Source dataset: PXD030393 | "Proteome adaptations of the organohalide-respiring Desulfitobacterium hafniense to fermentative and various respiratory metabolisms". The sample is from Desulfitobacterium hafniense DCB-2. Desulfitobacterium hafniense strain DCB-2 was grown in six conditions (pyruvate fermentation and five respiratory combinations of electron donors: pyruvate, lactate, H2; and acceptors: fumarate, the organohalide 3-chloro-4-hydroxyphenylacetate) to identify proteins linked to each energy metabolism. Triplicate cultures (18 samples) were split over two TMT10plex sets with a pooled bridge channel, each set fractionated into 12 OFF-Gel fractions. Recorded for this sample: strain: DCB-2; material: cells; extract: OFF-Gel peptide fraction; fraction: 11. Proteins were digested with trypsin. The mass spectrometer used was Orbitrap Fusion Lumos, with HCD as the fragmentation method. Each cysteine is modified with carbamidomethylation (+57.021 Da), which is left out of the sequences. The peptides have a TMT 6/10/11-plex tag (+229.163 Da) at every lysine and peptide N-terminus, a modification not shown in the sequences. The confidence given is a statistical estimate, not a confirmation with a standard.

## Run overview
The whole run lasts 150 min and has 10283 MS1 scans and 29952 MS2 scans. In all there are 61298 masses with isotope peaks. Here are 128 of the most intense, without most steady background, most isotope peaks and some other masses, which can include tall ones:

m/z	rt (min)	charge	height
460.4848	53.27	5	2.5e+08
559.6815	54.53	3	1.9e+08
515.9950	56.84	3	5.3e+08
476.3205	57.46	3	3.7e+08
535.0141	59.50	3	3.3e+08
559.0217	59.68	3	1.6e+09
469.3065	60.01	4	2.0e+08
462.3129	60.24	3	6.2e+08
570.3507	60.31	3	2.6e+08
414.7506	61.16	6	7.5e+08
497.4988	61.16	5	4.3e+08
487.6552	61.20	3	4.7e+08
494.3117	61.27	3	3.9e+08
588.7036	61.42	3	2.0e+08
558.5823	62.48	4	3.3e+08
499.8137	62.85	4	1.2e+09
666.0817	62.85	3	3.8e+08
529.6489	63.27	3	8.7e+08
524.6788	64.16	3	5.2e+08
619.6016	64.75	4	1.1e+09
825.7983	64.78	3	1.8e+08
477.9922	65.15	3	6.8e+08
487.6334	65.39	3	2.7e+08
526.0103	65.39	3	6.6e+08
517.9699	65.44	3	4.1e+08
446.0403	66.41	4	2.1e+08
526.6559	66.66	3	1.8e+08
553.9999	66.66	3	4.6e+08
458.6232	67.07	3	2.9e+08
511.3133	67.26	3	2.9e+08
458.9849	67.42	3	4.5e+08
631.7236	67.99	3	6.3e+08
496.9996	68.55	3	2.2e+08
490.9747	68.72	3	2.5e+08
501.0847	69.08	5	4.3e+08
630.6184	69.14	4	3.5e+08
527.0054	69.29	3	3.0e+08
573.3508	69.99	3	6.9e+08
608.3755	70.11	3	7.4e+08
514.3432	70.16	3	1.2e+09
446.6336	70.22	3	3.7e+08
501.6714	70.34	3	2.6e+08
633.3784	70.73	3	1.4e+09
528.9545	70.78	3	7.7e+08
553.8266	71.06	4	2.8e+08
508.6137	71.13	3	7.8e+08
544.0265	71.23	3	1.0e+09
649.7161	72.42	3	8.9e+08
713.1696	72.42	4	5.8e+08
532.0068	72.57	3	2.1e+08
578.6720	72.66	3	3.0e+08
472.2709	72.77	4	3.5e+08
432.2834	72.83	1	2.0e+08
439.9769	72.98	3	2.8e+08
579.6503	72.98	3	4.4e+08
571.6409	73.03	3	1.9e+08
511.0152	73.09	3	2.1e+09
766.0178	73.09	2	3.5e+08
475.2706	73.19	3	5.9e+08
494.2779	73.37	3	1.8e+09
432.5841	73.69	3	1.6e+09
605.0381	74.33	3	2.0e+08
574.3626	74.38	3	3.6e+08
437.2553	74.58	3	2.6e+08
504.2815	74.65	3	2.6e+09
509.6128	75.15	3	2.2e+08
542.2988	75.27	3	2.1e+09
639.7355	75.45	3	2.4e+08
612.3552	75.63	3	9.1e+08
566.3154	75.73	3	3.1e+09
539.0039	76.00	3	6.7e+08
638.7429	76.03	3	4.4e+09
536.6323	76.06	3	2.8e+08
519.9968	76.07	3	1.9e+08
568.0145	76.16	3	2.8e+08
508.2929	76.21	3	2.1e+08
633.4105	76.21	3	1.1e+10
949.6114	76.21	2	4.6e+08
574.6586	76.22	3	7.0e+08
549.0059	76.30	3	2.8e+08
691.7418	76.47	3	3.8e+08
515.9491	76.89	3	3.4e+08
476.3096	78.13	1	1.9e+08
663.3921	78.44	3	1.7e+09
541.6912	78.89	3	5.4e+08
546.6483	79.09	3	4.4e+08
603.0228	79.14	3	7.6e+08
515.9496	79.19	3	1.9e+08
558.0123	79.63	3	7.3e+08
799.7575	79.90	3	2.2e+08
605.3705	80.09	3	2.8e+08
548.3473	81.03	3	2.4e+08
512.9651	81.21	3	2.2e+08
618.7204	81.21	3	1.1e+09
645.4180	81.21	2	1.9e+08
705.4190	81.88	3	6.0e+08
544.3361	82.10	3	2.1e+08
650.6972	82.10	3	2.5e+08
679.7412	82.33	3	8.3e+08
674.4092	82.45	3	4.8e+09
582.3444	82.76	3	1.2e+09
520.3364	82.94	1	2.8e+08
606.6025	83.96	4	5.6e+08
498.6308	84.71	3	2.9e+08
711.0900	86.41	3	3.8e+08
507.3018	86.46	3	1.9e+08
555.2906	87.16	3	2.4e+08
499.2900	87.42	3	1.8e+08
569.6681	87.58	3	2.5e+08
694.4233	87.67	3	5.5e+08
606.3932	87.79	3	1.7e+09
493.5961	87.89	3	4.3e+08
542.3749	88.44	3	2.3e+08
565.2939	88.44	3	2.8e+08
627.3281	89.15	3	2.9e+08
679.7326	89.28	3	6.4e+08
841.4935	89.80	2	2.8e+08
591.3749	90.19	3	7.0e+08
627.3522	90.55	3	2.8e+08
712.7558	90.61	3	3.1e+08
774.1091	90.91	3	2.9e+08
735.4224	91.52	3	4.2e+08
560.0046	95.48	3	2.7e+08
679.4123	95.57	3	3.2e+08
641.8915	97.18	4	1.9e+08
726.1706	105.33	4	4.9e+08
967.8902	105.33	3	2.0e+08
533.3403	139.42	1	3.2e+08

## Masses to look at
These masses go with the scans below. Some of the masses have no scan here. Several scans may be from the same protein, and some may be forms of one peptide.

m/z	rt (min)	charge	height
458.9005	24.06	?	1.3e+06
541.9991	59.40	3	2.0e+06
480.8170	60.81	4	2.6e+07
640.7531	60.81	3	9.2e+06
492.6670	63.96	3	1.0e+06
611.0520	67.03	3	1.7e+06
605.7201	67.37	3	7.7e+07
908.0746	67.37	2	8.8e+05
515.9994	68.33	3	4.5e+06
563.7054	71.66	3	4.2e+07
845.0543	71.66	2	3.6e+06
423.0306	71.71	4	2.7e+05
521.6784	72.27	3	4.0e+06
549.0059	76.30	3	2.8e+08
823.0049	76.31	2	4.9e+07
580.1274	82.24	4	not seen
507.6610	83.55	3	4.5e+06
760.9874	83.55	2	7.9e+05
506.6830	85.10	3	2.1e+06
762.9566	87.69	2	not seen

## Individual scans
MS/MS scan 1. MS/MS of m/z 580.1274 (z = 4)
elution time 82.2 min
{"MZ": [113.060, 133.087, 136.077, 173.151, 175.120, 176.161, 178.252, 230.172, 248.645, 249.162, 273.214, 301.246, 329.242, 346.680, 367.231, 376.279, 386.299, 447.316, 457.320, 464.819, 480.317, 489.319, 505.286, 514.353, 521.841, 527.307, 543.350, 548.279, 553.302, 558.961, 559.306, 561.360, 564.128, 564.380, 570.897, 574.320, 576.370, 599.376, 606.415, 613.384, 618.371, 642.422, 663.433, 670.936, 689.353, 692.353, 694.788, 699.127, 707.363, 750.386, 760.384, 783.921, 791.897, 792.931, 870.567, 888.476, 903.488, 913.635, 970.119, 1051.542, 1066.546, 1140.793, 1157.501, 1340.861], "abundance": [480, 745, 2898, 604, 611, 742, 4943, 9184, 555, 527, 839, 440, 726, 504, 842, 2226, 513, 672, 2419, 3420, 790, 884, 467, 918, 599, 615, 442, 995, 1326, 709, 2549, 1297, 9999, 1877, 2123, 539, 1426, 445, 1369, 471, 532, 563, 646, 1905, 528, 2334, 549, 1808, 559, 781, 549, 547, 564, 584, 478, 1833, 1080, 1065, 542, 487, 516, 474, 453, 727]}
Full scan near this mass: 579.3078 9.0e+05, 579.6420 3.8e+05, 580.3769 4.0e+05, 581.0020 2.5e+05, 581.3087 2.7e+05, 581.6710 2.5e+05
Explained peaks:
376.279 → y1 +K
489.319 → y4^2 +PM(+15.99)K
329.242 → b1 +V
464.819 → b4^2 +KIE
514.353 → b5^2 +V
1140.793 → b6 +L
570.897 → b6^2
606.415 → b7^2 +A
1340.861 → b8 +E
670.936 → b8^2
913.635 → y4-CH4SO
457.320 → y4-CH4SO^2
301.246 → a1
564.128 → prec-CH4SO^4
230.172 → whole tag
564.380 → prec-CH4SO^4 iso1
Ranking:
  VKIEVLAEPM(+15.99)KK [confident]

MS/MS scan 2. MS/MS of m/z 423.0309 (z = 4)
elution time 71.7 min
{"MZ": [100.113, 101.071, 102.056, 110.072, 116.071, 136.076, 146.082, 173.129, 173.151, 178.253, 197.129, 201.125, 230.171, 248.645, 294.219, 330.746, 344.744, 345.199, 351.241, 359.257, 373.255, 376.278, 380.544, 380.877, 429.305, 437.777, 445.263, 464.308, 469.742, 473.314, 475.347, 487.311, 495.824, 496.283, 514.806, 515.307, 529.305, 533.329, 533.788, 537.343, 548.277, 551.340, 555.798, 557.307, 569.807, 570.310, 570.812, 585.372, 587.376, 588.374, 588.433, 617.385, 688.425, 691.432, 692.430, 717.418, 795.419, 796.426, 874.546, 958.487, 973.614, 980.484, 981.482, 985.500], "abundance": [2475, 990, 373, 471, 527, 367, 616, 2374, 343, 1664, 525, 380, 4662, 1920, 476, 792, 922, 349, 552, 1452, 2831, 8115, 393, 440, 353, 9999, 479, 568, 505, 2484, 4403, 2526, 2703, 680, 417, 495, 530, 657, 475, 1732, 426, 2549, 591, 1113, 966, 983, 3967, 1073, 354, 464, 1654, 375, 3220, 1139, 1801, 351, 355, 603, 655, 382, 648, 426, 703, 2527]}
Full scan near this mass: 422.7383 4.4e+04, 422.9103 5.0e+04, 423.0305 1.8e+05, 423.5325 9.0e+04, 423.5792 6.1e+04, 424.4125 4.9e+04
Explained peaks:
376.278 → y1 +K
475.347 → y2 +V
588.433 → y3 +L
294.219 → b1^2 +K
344.744 → b2^2 +T
373.255 → b3^2 +G
874.546 → b4 +E
437.777 → b4^2
973.614 → b5 +V
487.311 → b5^2
551.340 → b6^2 +Q
101.071 → Imm-Q
102.056 → Imm-E
230.171 → whole tag
Ranking:
  KTGEVQLVK [confident]

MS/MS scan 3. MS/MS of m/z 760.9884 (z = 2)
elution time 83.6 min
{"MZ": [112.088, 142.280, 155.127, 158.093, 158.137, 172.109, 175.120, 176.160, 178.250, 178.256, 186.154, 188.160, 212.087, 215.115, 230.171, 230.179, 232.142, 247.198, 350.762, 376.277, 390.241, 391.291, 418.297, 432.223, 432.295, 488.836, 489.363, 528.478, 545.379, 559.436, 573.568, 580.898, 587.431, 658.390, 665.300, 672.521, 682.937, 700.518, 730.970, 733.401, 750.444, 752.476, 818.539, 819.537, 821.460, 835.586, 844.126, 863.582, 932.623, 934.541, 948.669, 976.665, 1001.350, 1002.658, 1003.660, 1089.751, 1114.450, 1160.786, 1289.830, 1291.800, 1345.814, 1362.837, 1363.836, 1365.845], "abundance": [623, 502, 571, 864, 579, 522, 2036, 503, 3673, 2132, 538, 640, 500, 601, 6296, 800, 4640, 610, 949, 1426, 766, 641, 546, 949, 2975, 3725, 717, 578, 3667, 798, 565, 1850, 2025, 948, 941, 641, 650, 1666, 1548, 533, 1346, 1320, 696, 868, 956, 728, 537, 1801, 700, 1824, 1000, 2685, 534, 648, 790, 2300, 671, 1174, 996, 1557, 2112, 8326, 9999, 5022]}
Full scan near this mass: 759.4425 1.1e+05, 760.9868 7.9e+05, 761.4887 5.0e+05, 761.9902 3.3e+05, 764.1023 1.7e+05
Explained peaks:
175.120 → y1 +R
232.142 → y2 +G
432.223 → y4 +AE
658.390 → y6 +LL
821.460 → y7 +Y
934.541 → y8 +I
587.431 → b1 +K
700.518 → b2 +I
863.582 → b3 +Y
976.665 → b4 +L
488.836 → b4^2
1089.751 → b5 +L
545.379 → b5^2
1160.786 → b6 +A
580.898 → b6^2
1289.830 → b7 +E
158.093 → y1-NH3
215.115 → y2-NH3
559.436 → a1
672.521 → a2
835.586 → a3
948.669 → a4
752.476 → prec-NH3^2
390.241 → internal IYL
112.088 → Imm-R-NH3
230.171 → whole tag
Ranking:
  KIYLLAEGR [confident]

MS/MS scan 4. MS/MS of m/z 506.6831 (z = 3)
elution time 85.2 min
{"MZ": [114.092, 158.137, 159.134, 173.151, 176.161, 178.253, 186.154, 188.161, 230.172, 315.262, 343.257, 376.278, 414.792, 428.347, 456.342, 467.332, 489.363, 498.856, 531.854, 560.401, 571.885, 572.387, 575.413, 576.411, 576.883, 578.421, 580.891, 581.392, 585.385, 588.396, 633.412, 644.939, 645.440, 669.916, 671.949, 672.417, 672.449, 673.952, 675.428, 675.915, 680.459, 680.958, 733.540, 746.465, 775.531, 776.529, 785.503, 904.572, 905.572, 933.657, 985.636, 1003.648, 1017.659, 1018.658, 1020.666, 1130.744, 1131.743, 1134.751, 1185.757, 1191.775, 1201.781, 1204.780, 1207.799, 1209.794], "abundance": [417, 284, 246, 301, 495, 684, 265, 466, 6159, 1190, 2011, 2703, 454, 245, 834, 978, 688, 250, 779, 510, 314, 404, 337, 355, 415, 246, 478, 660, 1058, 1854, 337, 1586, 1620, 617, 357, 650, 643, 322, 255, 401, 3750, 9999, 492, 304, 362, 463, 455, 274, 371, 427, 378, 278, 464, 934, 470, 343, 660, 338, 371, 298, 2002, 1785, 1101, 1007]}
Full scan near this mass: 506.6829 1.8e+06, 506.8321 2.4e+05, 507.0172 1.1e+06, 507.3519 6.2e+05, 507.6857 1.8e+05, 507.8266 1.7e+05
Explained peaks:
376.278 → y1 +K
733.540 → y2 +K
933.657 → y4 +SI
467.332 → y4^2
531.854 → y5^2 +E
588.396 → y6^2 +L
343.257 → b1 +L
456.342 → b2 +L
585.385 → b3 +E
672.417 → b4 +S
785.503 → b5 +I
571.885 → b6^2 +K
315.262 → a1
428.347 → a2
230.172 → whole tag
572.387 → b6^2 iso1
Ranking:
  LLESIKK [confident]

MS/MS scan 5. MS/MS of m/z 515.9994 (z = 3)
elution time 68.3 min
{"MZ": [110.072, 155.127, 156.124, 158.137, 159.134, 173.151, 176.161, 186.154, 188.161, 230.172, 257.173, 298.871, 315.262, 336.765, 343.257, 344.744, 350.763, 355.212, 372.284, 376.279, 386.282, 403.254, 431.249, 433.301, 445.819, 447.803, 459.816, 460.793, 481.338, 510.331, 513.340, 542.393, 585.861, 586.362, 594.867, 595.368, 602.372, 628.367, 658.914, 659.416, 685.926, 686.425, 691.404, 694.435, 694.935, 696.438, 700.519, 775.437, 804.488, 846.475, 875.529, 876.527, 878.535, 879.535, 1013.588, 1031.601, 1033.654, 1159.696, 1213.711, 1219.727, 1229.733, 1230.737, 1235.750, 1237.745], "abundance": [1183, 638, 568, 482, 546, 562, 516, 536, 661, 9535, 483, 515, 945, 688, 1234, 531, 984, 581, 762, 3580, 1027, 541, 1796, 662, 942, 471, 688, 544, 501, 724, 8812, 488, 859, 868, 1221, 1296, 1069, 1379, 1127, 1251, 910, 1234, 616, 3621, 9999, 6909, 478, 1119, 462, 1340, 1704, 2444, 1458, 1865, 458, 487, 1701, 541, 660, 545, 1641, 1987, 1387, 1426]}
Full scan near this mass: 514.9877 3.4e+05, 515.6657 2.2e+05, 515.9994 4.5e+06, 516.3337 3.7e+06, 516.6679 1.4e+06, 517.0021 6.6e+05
Explained peaks:
376.279 → y1 +K
513.340 → y2 +H
257.173 → y2^2
628.367 → y3 +D
775.437 → y4 +F
846.475 → y5 +A
602.372 → y6^2 +K
343.257 → b1 +L
700.519 → b2 +K
350.763 → b2^2
386.282 → b3^2 +A
459.816 → b4^2 +F
1033.654 → b5 +D
585.861 → b6^2 +H
315.262 → a1
691.404 → internal KAFD
110.072 → Imm-H
230.172 → whole tag
586.362 → b6^2 iso1
Ranking:
  LKAFDHK [confident]

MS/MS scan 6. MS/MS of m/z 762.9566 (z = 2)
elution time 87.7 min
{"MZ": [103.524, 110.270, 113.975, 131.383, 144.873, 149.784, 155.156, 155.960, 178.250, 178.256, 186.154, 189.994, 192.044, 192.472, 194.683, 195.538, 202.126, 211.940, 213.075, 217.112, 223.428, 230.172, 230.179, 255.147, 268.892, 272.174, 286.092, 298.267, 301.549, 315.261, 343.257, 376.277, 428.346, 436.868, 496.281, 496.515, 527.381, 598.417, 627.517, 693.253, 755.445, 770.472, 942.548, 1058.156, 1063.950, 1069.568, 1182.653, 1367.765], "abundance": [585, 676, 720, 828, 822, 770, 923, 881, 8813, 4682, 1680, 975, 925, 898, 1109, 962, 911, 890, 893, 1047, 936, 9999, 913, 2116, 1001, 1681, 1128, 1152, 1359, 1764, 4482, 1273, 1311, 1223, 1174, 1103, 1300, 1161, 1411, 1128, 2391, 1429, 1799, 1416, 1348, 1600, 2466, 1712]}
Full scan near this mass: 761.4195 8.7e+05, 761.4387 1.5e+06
Explained peaks:
272.174 → y2 +PR
755.445 → y7
1069.568 → y11
1182.653 → y12 +I
343.257 → b1 +L
527.381 → b3 +IA
598.417 → b4 +A
770.472 → b6 +GD
942.548 → b8 +TA
255.147 → y2-NH3
315.261 → a1
428.346 → a2
230.172 → whole tag
Ranking:
  LIAAGDTAPLTPR [confident]

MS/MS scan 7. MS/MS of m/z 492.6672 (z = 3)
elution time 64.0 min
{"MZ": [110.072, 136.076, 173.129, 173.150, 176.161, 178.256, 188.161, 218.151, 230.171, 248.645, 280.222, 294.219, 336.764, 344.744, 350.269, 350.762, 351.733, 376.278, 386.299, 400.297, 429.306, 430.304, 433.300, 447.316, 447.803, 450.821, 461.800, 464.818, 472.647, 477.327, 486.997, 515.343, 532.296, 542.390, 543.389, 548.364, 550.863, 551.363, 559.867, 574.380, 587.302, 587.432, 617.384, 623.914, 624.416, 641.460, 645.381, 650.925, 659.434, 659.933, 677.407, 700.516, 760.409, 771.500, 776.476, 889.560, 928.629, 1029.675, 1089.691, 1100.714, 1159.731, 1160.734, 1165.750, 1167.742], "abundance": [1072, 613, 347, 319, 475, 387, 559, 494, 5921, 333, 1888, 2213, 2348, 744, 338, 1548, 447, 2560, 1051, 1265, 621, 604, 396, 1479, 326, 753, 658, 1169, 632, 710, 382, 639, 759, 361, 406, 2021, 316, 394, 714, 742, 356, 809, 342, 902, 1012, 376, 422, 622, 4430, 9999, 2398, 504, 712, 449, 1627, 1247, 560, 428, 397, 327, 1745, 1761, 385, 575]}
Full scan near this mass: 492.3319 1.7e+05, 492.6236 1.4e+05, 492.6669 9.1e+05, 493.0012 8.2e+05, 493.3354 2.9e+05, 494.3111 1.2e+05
Explained peaks:
376.278 → y1 +K
447.316 → y2 +A
548.364 → y3 +T
677.407 → y4 +E
776.476 → y5 +V
889.560 → y6 +I
587.432 → b1 +K
294.219 → b1^2
700.516 → b2 +I
350.762 → b2^2
400.297 → b3^2 +V
928.629 → b4 +E
464.818 → b4^2
1029.675 → b5 +T
515.343 → b5^2
1100.714 → b6 +A
550.863 → b6^2
429.306 → y2-H2O
230.171 → whole tag
551.363 → b6^2 iso1
Ranking:
  KIVETAK [confident]

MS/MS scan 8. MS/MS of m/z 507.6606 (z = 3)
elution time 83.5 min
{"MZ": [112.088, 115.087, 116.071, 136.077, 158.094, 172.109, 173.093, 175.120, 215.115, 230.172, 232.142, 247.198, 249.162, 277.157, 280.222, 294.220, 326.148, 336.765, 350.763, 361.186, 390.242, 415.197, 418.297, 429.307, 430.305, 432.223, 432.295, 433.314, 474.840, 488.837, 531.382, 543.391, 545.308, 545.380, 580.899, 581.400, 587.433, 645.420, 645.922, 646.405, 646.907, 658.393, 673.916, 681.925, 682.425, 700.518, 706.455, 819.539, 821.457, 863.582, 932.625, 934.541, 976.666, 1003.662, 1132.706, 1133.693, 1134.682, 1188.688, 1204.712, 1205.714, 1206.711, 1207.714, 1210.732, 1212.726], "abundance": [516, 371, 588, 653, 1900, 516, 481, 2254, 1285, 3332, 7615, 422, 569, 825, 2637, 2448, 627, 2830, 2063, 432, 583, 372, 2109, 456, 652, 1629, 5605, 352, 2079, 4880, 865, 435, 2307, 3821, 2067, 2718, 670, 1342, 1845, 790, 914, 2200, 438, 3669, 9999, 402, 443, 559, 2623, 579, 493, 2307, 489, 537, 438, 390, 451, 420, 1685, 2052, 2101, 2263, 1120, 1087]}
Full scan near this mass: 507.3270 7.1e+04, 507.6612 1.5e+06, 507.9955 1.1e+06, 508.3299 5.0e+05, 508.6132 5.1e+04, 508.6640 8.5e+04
Same neutral mass as scan 3, at another charge and at about the same time. Shared peaks include scan 3's b5^2, b6^2, y1, y2, y4, y6, y7 and y8.
Explained peaks:
175.120 → y1 +R
232.142 → y2 +G
361.186 → y3 +E
432.223 → y4 +A
545.308 → y5 +L
658.393 → y6 +L
821.457 → y7 +Y
934.541 → y8 +I
587.433 → b1 +K
294.220 → b1^2
700.518 → b2 +I
350.763 → b2^2
863.582 → b3 +Y
432.295 → b3^2
976.666 → b4 +L
488.837 → b4^2
545.380 → b5^2 +L
580.899 → b6^2 +A
645.420 → b7^2 +E
158.094 → y1-NH3
215.115 → y2-NH3
415.197 → y4-NH3
249.162 → internal IY-CO
277.157 → internal IY
390.242 → internal IYL
112.088 → Imm-R-NH3
136.077 → Imm-Y
230.172 → whole tag
581.400 → b6^2 iso1
645.922 → b7^2 iso1
Ranking:
  KIYLLAEGR [confident]

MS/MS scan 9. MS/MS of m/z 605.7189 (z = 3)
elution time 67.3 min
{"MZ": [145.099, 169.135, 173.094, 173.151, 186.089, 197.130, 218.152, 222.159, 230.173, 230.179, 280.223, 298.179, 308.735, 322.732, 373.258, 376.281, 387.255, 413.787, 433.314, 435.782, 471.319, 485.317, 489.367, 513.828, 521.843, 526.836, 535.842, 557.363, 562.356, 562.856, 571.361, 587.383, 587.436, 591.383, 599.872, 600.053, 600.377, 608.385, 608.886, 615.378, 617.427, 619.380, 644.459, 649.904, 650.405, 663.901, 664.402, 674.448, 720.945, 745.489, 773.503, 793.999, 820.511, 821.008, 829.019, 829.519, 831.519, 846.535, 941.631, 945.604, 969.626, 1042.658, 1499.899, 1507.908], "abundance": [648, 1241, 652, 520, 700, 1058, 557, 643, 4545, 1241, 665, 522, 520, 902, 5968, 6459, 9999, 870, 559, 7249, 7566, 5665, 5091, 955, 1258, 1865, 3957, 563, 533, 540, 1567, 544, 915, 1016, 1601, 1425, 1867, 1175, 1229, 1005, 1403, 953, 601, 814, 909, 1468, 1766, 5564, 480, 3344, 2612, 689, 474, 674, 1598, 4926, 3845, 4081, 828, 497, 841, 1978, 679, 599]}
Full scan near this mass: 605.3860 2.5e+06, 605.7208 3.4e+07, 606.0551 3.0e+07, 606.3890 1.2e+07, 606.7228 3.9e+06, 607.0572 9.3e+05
Explained peaks:
376.281 → y1 +K
489.367 → y2 +L
617.427 → y3 +Q
674.448 → y4 +G
745.489 → y5 +A
846.535 → y6 +T
945.604 → y7 +V
1042.658 → y8 +P
587.436 → b1 +K
644.459 → b2 +G
322.732 → b2^2
773.503 → b3 +E
387.255 → b3^2
435.782 → b4^2 +P
969.626 → b5 +V
485.317 → b5^2
535.842 → b6^2 +T
571.361 → b7^2 +A
599.872 → b8^2 +G
663.901 → b9^2 +Q
526.836 → b6-H2O^2
562.356 → b7-H2O^2
941.631 → a5
600.053 → prec-NH3^3
145.099 → internal TA-CO
169.135 → internal PV-CO
173.094 → internal TA
186.089 → internal GQ
197.130 → internal PV
298.179 → internal PVT
230.173 → whole tag
562.856 → b7-H2O^2 iso1
600.377 → b8^2 iso1
664.402 → b9^2 iso1
Ranking:
  KGEPVTAGQLK [confident]

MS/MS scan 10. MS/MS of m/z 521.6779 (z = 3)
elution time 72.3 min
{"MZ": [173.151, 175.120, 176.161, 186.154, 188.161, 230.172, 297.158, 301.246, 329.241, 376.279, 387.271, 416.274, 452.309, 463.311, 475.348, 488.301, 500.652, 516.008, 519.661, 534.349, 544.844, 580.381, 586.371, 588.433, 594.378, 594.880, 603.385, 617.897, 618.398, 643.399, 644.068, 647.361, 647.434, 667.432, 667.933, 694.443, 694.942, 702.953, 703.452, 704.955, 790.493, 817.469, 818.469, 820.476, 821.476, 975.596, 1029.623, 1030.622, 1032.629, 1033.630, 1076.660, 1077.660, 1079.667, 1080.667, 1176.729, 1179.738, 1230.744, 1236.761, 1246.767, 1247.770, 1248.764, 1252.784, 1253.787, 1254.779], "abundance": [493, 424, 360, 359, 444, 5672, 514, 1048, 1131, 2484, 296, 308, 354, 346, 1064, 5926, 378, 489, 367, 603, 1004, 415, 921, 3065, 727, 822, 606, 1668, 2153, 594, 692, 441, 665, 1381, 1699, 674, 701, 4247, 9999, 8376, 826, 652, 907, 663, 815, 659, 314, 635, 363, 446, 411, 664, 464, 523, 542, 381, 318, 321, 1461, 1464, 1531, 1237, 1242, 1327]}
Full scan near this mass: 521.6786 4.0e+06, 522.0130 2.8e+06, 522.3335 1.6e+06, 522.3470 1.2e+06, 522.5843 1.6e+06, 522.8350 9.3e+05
Explained peaks:
376.279 → y1 +K
475.348 → y2 +V
588.433 → y3 +L
790.493 → y5 +SD
617.897 → y7^2 +SK
329.241 → b1 +V
416.274 → b2 +S
387.271 → b3^2 +K
975.596 → b5 +SD
488.301 → b5^2
544.844 → b6^2 +L
594.378 → b7^2 +V
301.246 → a1
516.008 → prec-NH3^3
647.361 → internal SKSD
230.172 → whole tag
594.880 → b7^2 iso1
618.398 → y7^2 iso1
Ranking:
  VSKSDLVK [confident]

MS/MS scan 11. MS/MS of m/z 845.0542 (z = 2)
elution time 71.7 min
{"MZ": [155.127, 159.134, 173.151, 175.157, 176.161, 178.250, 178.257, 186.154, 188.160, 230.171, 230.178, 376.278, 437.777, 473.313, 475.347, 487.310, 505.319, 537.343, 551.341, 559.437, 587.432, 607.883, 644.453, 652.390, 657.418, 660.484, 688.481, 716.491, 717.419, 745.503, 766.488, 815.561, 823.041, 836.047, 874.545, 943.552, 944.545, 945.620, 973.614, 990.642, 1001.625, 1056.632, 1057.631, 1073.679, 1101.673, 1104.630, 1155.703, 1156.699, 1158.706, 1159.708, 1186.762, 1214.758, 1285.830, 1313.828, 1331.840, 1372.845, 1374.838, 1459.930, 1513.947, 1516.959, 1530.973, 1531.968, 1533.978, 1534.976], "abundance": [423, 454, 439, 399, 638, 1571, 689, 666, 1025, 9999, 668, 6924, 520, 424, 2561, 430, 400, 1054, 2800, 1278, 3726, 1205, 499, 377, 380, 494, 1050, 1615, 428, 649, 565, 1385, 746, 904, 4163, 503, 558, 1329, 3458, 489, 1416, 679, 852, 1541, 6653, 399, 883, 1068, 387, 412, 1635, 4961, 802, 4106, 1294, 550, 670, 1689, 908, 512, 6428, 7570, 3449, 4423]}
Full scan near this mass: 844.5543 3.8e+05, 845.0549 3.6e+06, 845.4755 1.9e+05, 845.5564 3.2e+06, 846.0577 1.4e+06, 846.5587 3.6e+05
The same neutral mass as scan 2, at another charge and at about the same time. Recurring here: scan 2's b4, b4^2, b5, b5^2, b6^2, y1 and y2.
Explained peaks:
376.278 → y1 +K
475.347 → y2 +V
716.491 → y4 +QL
815.561 → y5 +V
1001.625 → y7 +GE
587.432 → b1 +K
688.481 → b2 +T
745.503 → b3 +G
874.545 → b4 +E
437.777 → b4^2
973.614 → b5 +V
487.310 → b5^2
1101.673 → b6 +Q
551.341 → b6^2
1214.758 → b7 +L
607.883 → b7^2
1313.828 → b8 +V
657.418 → b8^2
559.437 → a1
660.484 → a2
945.620 → a5
1073.679 → a6
1186.762 → a7
1285.830 → a8
836.047 → prec-H2O^2
230.171 → whole tag
Ranking:
  KTGEVQLVK [confident]

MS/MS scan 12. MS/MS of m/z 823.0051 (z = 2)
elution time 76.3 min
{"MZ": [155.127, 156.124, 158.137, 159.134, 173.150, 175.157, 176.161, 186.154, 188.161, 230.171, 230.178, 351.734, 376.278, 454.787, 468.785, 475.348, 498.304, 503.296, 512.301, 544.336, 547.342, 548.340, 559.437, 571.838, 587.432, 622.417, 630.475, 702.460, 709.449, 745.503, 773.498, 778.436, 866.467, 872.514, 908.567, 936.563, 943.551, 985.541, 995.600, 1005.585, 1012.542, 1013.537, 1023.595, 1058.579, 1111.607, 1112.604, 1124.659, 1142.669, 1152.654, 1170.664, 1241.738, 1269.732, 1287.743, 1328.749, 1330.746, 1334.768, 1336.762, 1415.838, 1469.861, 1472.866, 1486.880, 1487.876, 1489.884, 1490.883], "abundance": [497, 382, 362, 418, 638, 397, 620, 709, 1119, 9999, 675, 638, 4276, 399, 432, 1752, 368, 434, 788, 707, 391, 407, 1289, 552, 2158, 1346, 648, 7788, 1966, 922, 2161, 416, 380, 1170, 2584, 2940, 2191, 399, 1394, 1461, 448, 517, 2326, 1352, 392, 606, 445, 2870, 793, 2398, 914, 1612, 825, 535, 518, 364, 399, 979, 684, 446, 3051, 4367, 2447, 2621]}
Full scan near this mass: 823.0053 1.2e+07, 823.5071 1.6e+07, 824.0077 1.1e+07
Explained peaks:
376.278 → y1 +K
475.348 → y2 +V
622.417 → y3 +F
709.449 → y4 +S
872.514 → y5 +Y
943.551 → y6 +A
1058.579 → y7 +D
587.432 → b1 +K
702.460 → b2 +D
773.498 → b3 +A
936.563 → b4 +Y
468.785 → b4^2
1023.595 → b5 +S
512.301 → b5^2
1170.664 → b6 +F
1269.732 → b7 +V
1005.585 → b5-H2O
503.296 → b5-H2O^2
1152.654 → b6-H2O
559.437 → a1
745.503 → a3
908.567 → a4
995.600 → a5
1142.669 → a6
1241.738 → a7
230.171 → whole tag
Ranking:
  KDAYSFVK [confident]

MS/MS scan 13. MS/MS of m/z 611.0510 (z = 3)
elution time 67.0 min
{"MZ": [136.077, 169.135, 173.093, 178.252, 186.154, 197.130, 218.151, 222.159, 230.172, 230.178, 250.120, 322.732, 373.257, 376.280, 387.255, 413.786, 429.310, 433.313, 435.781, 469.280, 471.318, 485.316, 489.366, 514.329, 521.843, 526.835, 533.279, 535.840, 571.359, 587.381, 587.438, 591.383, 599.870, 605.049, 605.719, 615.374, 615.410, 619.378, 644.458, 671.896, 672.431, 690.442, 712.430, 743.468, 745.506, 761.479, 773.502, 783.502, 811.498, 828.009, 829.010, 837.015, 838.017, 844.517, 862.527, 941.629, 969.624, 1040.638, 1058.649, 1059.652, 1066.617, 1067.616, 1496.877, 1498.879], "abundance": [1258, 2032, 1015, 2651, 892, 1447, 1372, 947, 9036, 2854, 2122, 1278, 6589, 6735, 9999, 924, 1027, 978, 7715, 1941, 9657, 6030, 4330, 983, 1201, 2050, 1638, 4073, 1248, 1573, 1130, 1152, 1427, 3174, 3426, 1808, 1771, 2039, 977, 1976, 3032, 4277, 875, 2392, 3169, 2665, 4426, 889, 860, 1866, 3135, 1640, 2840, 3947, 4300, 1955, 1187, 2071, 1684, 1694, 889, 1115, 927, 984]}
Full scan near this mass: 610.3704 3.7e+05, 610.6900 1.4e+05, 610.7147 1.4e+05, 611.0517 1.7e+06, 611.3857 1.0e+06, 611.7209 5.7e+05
Explained peaks: -
Ranking: no confident match

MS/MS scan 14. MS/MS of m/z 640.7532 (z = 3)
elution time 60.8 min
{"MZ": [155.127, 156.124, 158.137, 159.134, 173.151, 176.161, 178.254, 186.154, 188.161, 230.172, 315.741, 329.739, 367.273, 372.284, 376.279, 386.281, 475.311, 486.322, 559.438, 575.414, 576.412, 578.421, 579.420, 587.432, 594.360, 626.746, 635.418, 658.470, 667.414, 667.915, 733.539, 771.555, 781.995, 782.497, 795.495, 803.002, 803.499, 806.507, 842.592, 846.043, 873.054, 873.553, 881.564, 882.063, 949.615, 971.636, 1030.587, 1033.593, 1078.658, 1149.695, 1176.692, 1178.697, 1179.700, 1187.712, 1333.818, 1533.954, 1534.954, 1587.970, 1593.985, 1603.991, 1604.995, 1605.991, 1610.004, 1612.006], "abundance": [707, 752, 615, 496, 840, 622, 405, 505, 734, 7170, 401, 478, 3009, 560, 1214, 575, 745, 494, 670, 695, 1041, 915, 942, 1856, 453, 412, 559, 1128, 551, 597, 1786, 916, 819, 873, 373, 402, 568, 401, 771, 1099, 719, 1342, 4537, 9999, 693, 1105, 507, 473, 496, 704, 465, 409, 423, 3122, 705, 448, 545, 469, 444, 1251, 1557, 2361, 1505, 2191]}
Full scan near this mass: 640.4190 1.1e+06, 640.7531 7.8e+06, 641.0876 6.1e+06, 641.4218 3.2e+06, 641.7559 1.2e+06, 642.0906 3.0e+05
Explained peaks:
376.279 → y1 +K
733.539 → y2 +K
367.273 → y2^2
949.615 → y4 +TD
475.311 → y4^2
1078.658 → y5 +E
1149.695 → y6 +A
1333.818 → y8 +AL
667.414 → y8^2
587.432 → b1 +K
658.470 → b2 +A
329.739 → b2^2
771.555 → b3 +L
386.281 → b3^2
842.592 → b4 +A
971.636 → b5 +E
486.322 → b5^2
1187.712 → b7 +TD
594.360 → b7^2
559.438 → a1
230.172 → whole tag
667.915 → y8^2 iso1
Ranking:
  KALAETDKK [confident]

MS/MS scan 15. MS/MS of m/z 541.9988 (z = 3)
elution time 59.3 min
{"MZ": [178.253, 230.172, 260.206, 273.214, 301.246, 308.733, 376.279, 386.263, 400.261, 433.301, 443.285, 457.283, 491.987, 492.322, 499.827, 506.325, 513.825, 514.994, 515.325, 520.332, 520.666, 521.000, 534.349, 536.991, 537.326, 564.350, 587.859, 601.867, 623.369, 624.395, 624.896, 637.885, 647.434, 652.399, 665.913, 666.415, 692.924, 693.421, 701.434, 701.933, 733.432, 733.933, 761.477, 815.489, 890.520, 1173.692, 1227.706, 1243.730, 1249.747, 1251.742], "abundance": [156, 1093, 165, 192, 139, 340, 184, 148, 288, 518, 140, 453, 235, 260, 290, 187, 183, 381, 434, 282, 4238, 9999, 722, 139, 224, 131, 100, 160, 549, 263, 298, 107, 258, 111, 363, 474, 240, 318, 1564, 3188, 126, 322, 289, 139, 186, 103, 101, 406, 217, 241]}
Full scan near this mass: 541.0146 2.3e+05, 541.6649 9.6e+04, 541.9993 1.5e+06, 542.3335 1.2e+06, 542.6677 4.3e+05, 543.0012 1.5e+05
Explained peaks:
376.279 → y1 +K
433.301 → y2 +G
534.349 → y3 +T
647.434 → y4 +L
761.477 → y5 +N
890.520 → y6 +E
624.395 → y7^2 +K
520.666 → prec-CH4SO^3
230.172 → whole tag
624.896 → y7^2 iso1
Ranking:
  M(+15.99)KENLTGK [fairly confident]

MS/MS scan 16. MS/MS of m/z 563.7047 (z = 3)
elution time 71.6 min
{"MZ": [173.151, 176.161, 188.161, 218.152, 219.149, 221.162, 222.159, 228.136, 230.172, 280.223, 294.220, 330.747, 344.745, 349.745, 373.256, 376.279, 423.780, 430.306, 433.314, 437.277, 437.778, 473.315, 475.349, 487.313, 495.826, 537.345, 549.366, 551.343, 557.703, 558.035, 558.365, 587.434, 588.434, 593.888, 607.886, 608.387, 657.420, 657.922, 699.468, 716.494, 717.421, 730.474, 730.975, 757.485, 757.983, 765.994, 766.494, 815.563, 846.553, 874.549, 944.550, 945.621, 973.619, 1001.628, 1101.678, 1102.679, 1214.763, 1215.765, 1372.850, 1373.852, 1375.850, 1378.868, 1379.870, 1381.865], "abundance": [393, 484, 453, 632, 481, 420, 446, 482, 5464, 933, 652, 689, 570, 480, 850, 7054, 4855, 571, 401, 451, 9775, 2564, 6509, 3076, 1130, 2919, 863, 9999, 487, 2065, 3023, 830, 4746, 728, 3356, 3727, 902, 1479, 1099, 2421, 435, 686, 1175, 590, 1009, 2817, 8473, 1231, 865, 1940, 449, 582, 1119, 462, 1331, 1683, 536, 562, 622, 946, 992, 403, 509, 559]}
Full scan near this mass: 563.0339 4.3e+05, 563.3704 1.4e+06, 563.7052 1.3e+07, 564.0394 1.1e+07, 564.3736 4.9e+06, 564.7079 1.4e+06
Same neutral mass as scan 11, in a different charge state and at about the same time. Shared peaks include that scan's b7, b7^2, b8^2, y1, y2, y4, y5 and y7.
Explained peaks:
376.279 → y1 +K
475.349 → y2 +V
588.434 → y3 +L
716.494 → y4 +Q
815.563 → y5 +V
1001.628 → y7 +GE
1102.679 → y8 +T
587.434 → b1 +K
294.220 → b1^2
344.745 → b2^2 +T
373.256 → b3^2 +G
874.549 → b4 +E
437.778 → b4^2
973.619 → b5 +V
487.313 → b5^2
1101.678 → b6 +Q
551.343 → b6^2
1214.763 → b7 +L
607.886 → b7^2
657.420 → b8^2 +V
699.468 → y4-NH3
846.553 → a4
945.621 → a5
557.703 → prec-H2O^3
558.035 → prec-NH3^3
228.136 → internal VQ
230.172 → whole tag
558.365 → prec-NH3^3 iso1
608.387 → b7^2 iso1
1215.765 → b7 iso1
Ranking:
  KTGEVQLVK [confident]

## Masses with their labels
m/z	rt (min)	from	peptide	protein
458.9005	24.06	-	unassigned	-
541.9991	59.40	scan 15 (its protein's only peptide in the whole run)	M(+15.99)KENLTGK	Transcriptional regulator, MarR family (B8FSR4) (rests on one peptide)
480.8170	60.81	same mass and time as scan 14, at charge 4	KALAETDKK	Anaerobic ribonucleoside-triphosphate reductase (B8G1P5)
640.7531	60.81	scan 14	KALAETDKK	Anaerobic ribonucleoside-triphosphate reductase (B8G1P5)
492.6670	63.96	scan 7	KIVETAK	rpsJ
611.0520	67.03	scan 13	unassigned	-
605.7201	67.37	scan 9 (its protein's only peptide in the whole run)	KGEPVTAGQLK	fhs2 (rests on one peptide)
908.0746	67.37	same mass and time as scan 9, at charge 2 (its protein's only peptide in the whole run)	KGEPVTAGQLK	fhs2 (rests on one peptide)
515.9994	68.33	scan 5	LKAFDHK	rpsJ
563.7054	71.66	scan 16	KTGEVQLVK	proS
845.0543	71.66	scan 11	KTGEVQLVK	proS
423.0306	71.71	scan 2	KTGEVQLVK	proS
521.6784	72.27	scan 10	VSKSDLVK	proS
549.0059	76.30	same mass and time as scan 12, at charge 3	KDAYSFVK	Hydrogen:quinone oxidoreductase (B8FWF6)
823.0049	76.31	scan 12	KDAYSFVK	Hydrogen:quinone oxidoreductase (B8FWF6)
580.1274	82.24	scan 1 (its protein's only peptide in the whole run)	VKIEVLAEPM(+15.99)KK	khpB (rests on one peptide)
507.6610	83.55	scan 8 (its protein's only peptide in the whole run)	KIYLLAEGR	ahcY (rests on one peptide)
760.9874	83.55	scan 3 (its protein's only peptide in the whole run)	KIYLLAEGR	ahcY (rests on one peptide)
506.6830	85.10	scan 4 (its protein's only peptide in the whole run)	LLESIKK	Transcriptional regulator, MarR family (B8FRD9) (rests on one peptide)
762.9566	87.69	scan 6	LIAAGDTAPLTPR	Hydrogen:quinone oxidoreductase (B8FWF6)

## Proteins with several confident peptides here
- Scans 2, 10, 11 and 16: 2 peptides of Proline--tRNA ligase (proS, B8FR28). These scans cover residues 273-280 and 548-556 of its 575 residues.
- Scans 5 and 7: 2 peptides of Small ribosomal subunit protein uS10 (rpsJ, B8G1W5). These scans cover residues 10-16 and 24-30 of its 102 residues.
- Scans 6 and 12: 2 peptides of Hydrogen:quinone oxidoreductase (Dhaf_2742, B8FWF6). These scans cover residues 141-153 and 328-335 of its 518 residues.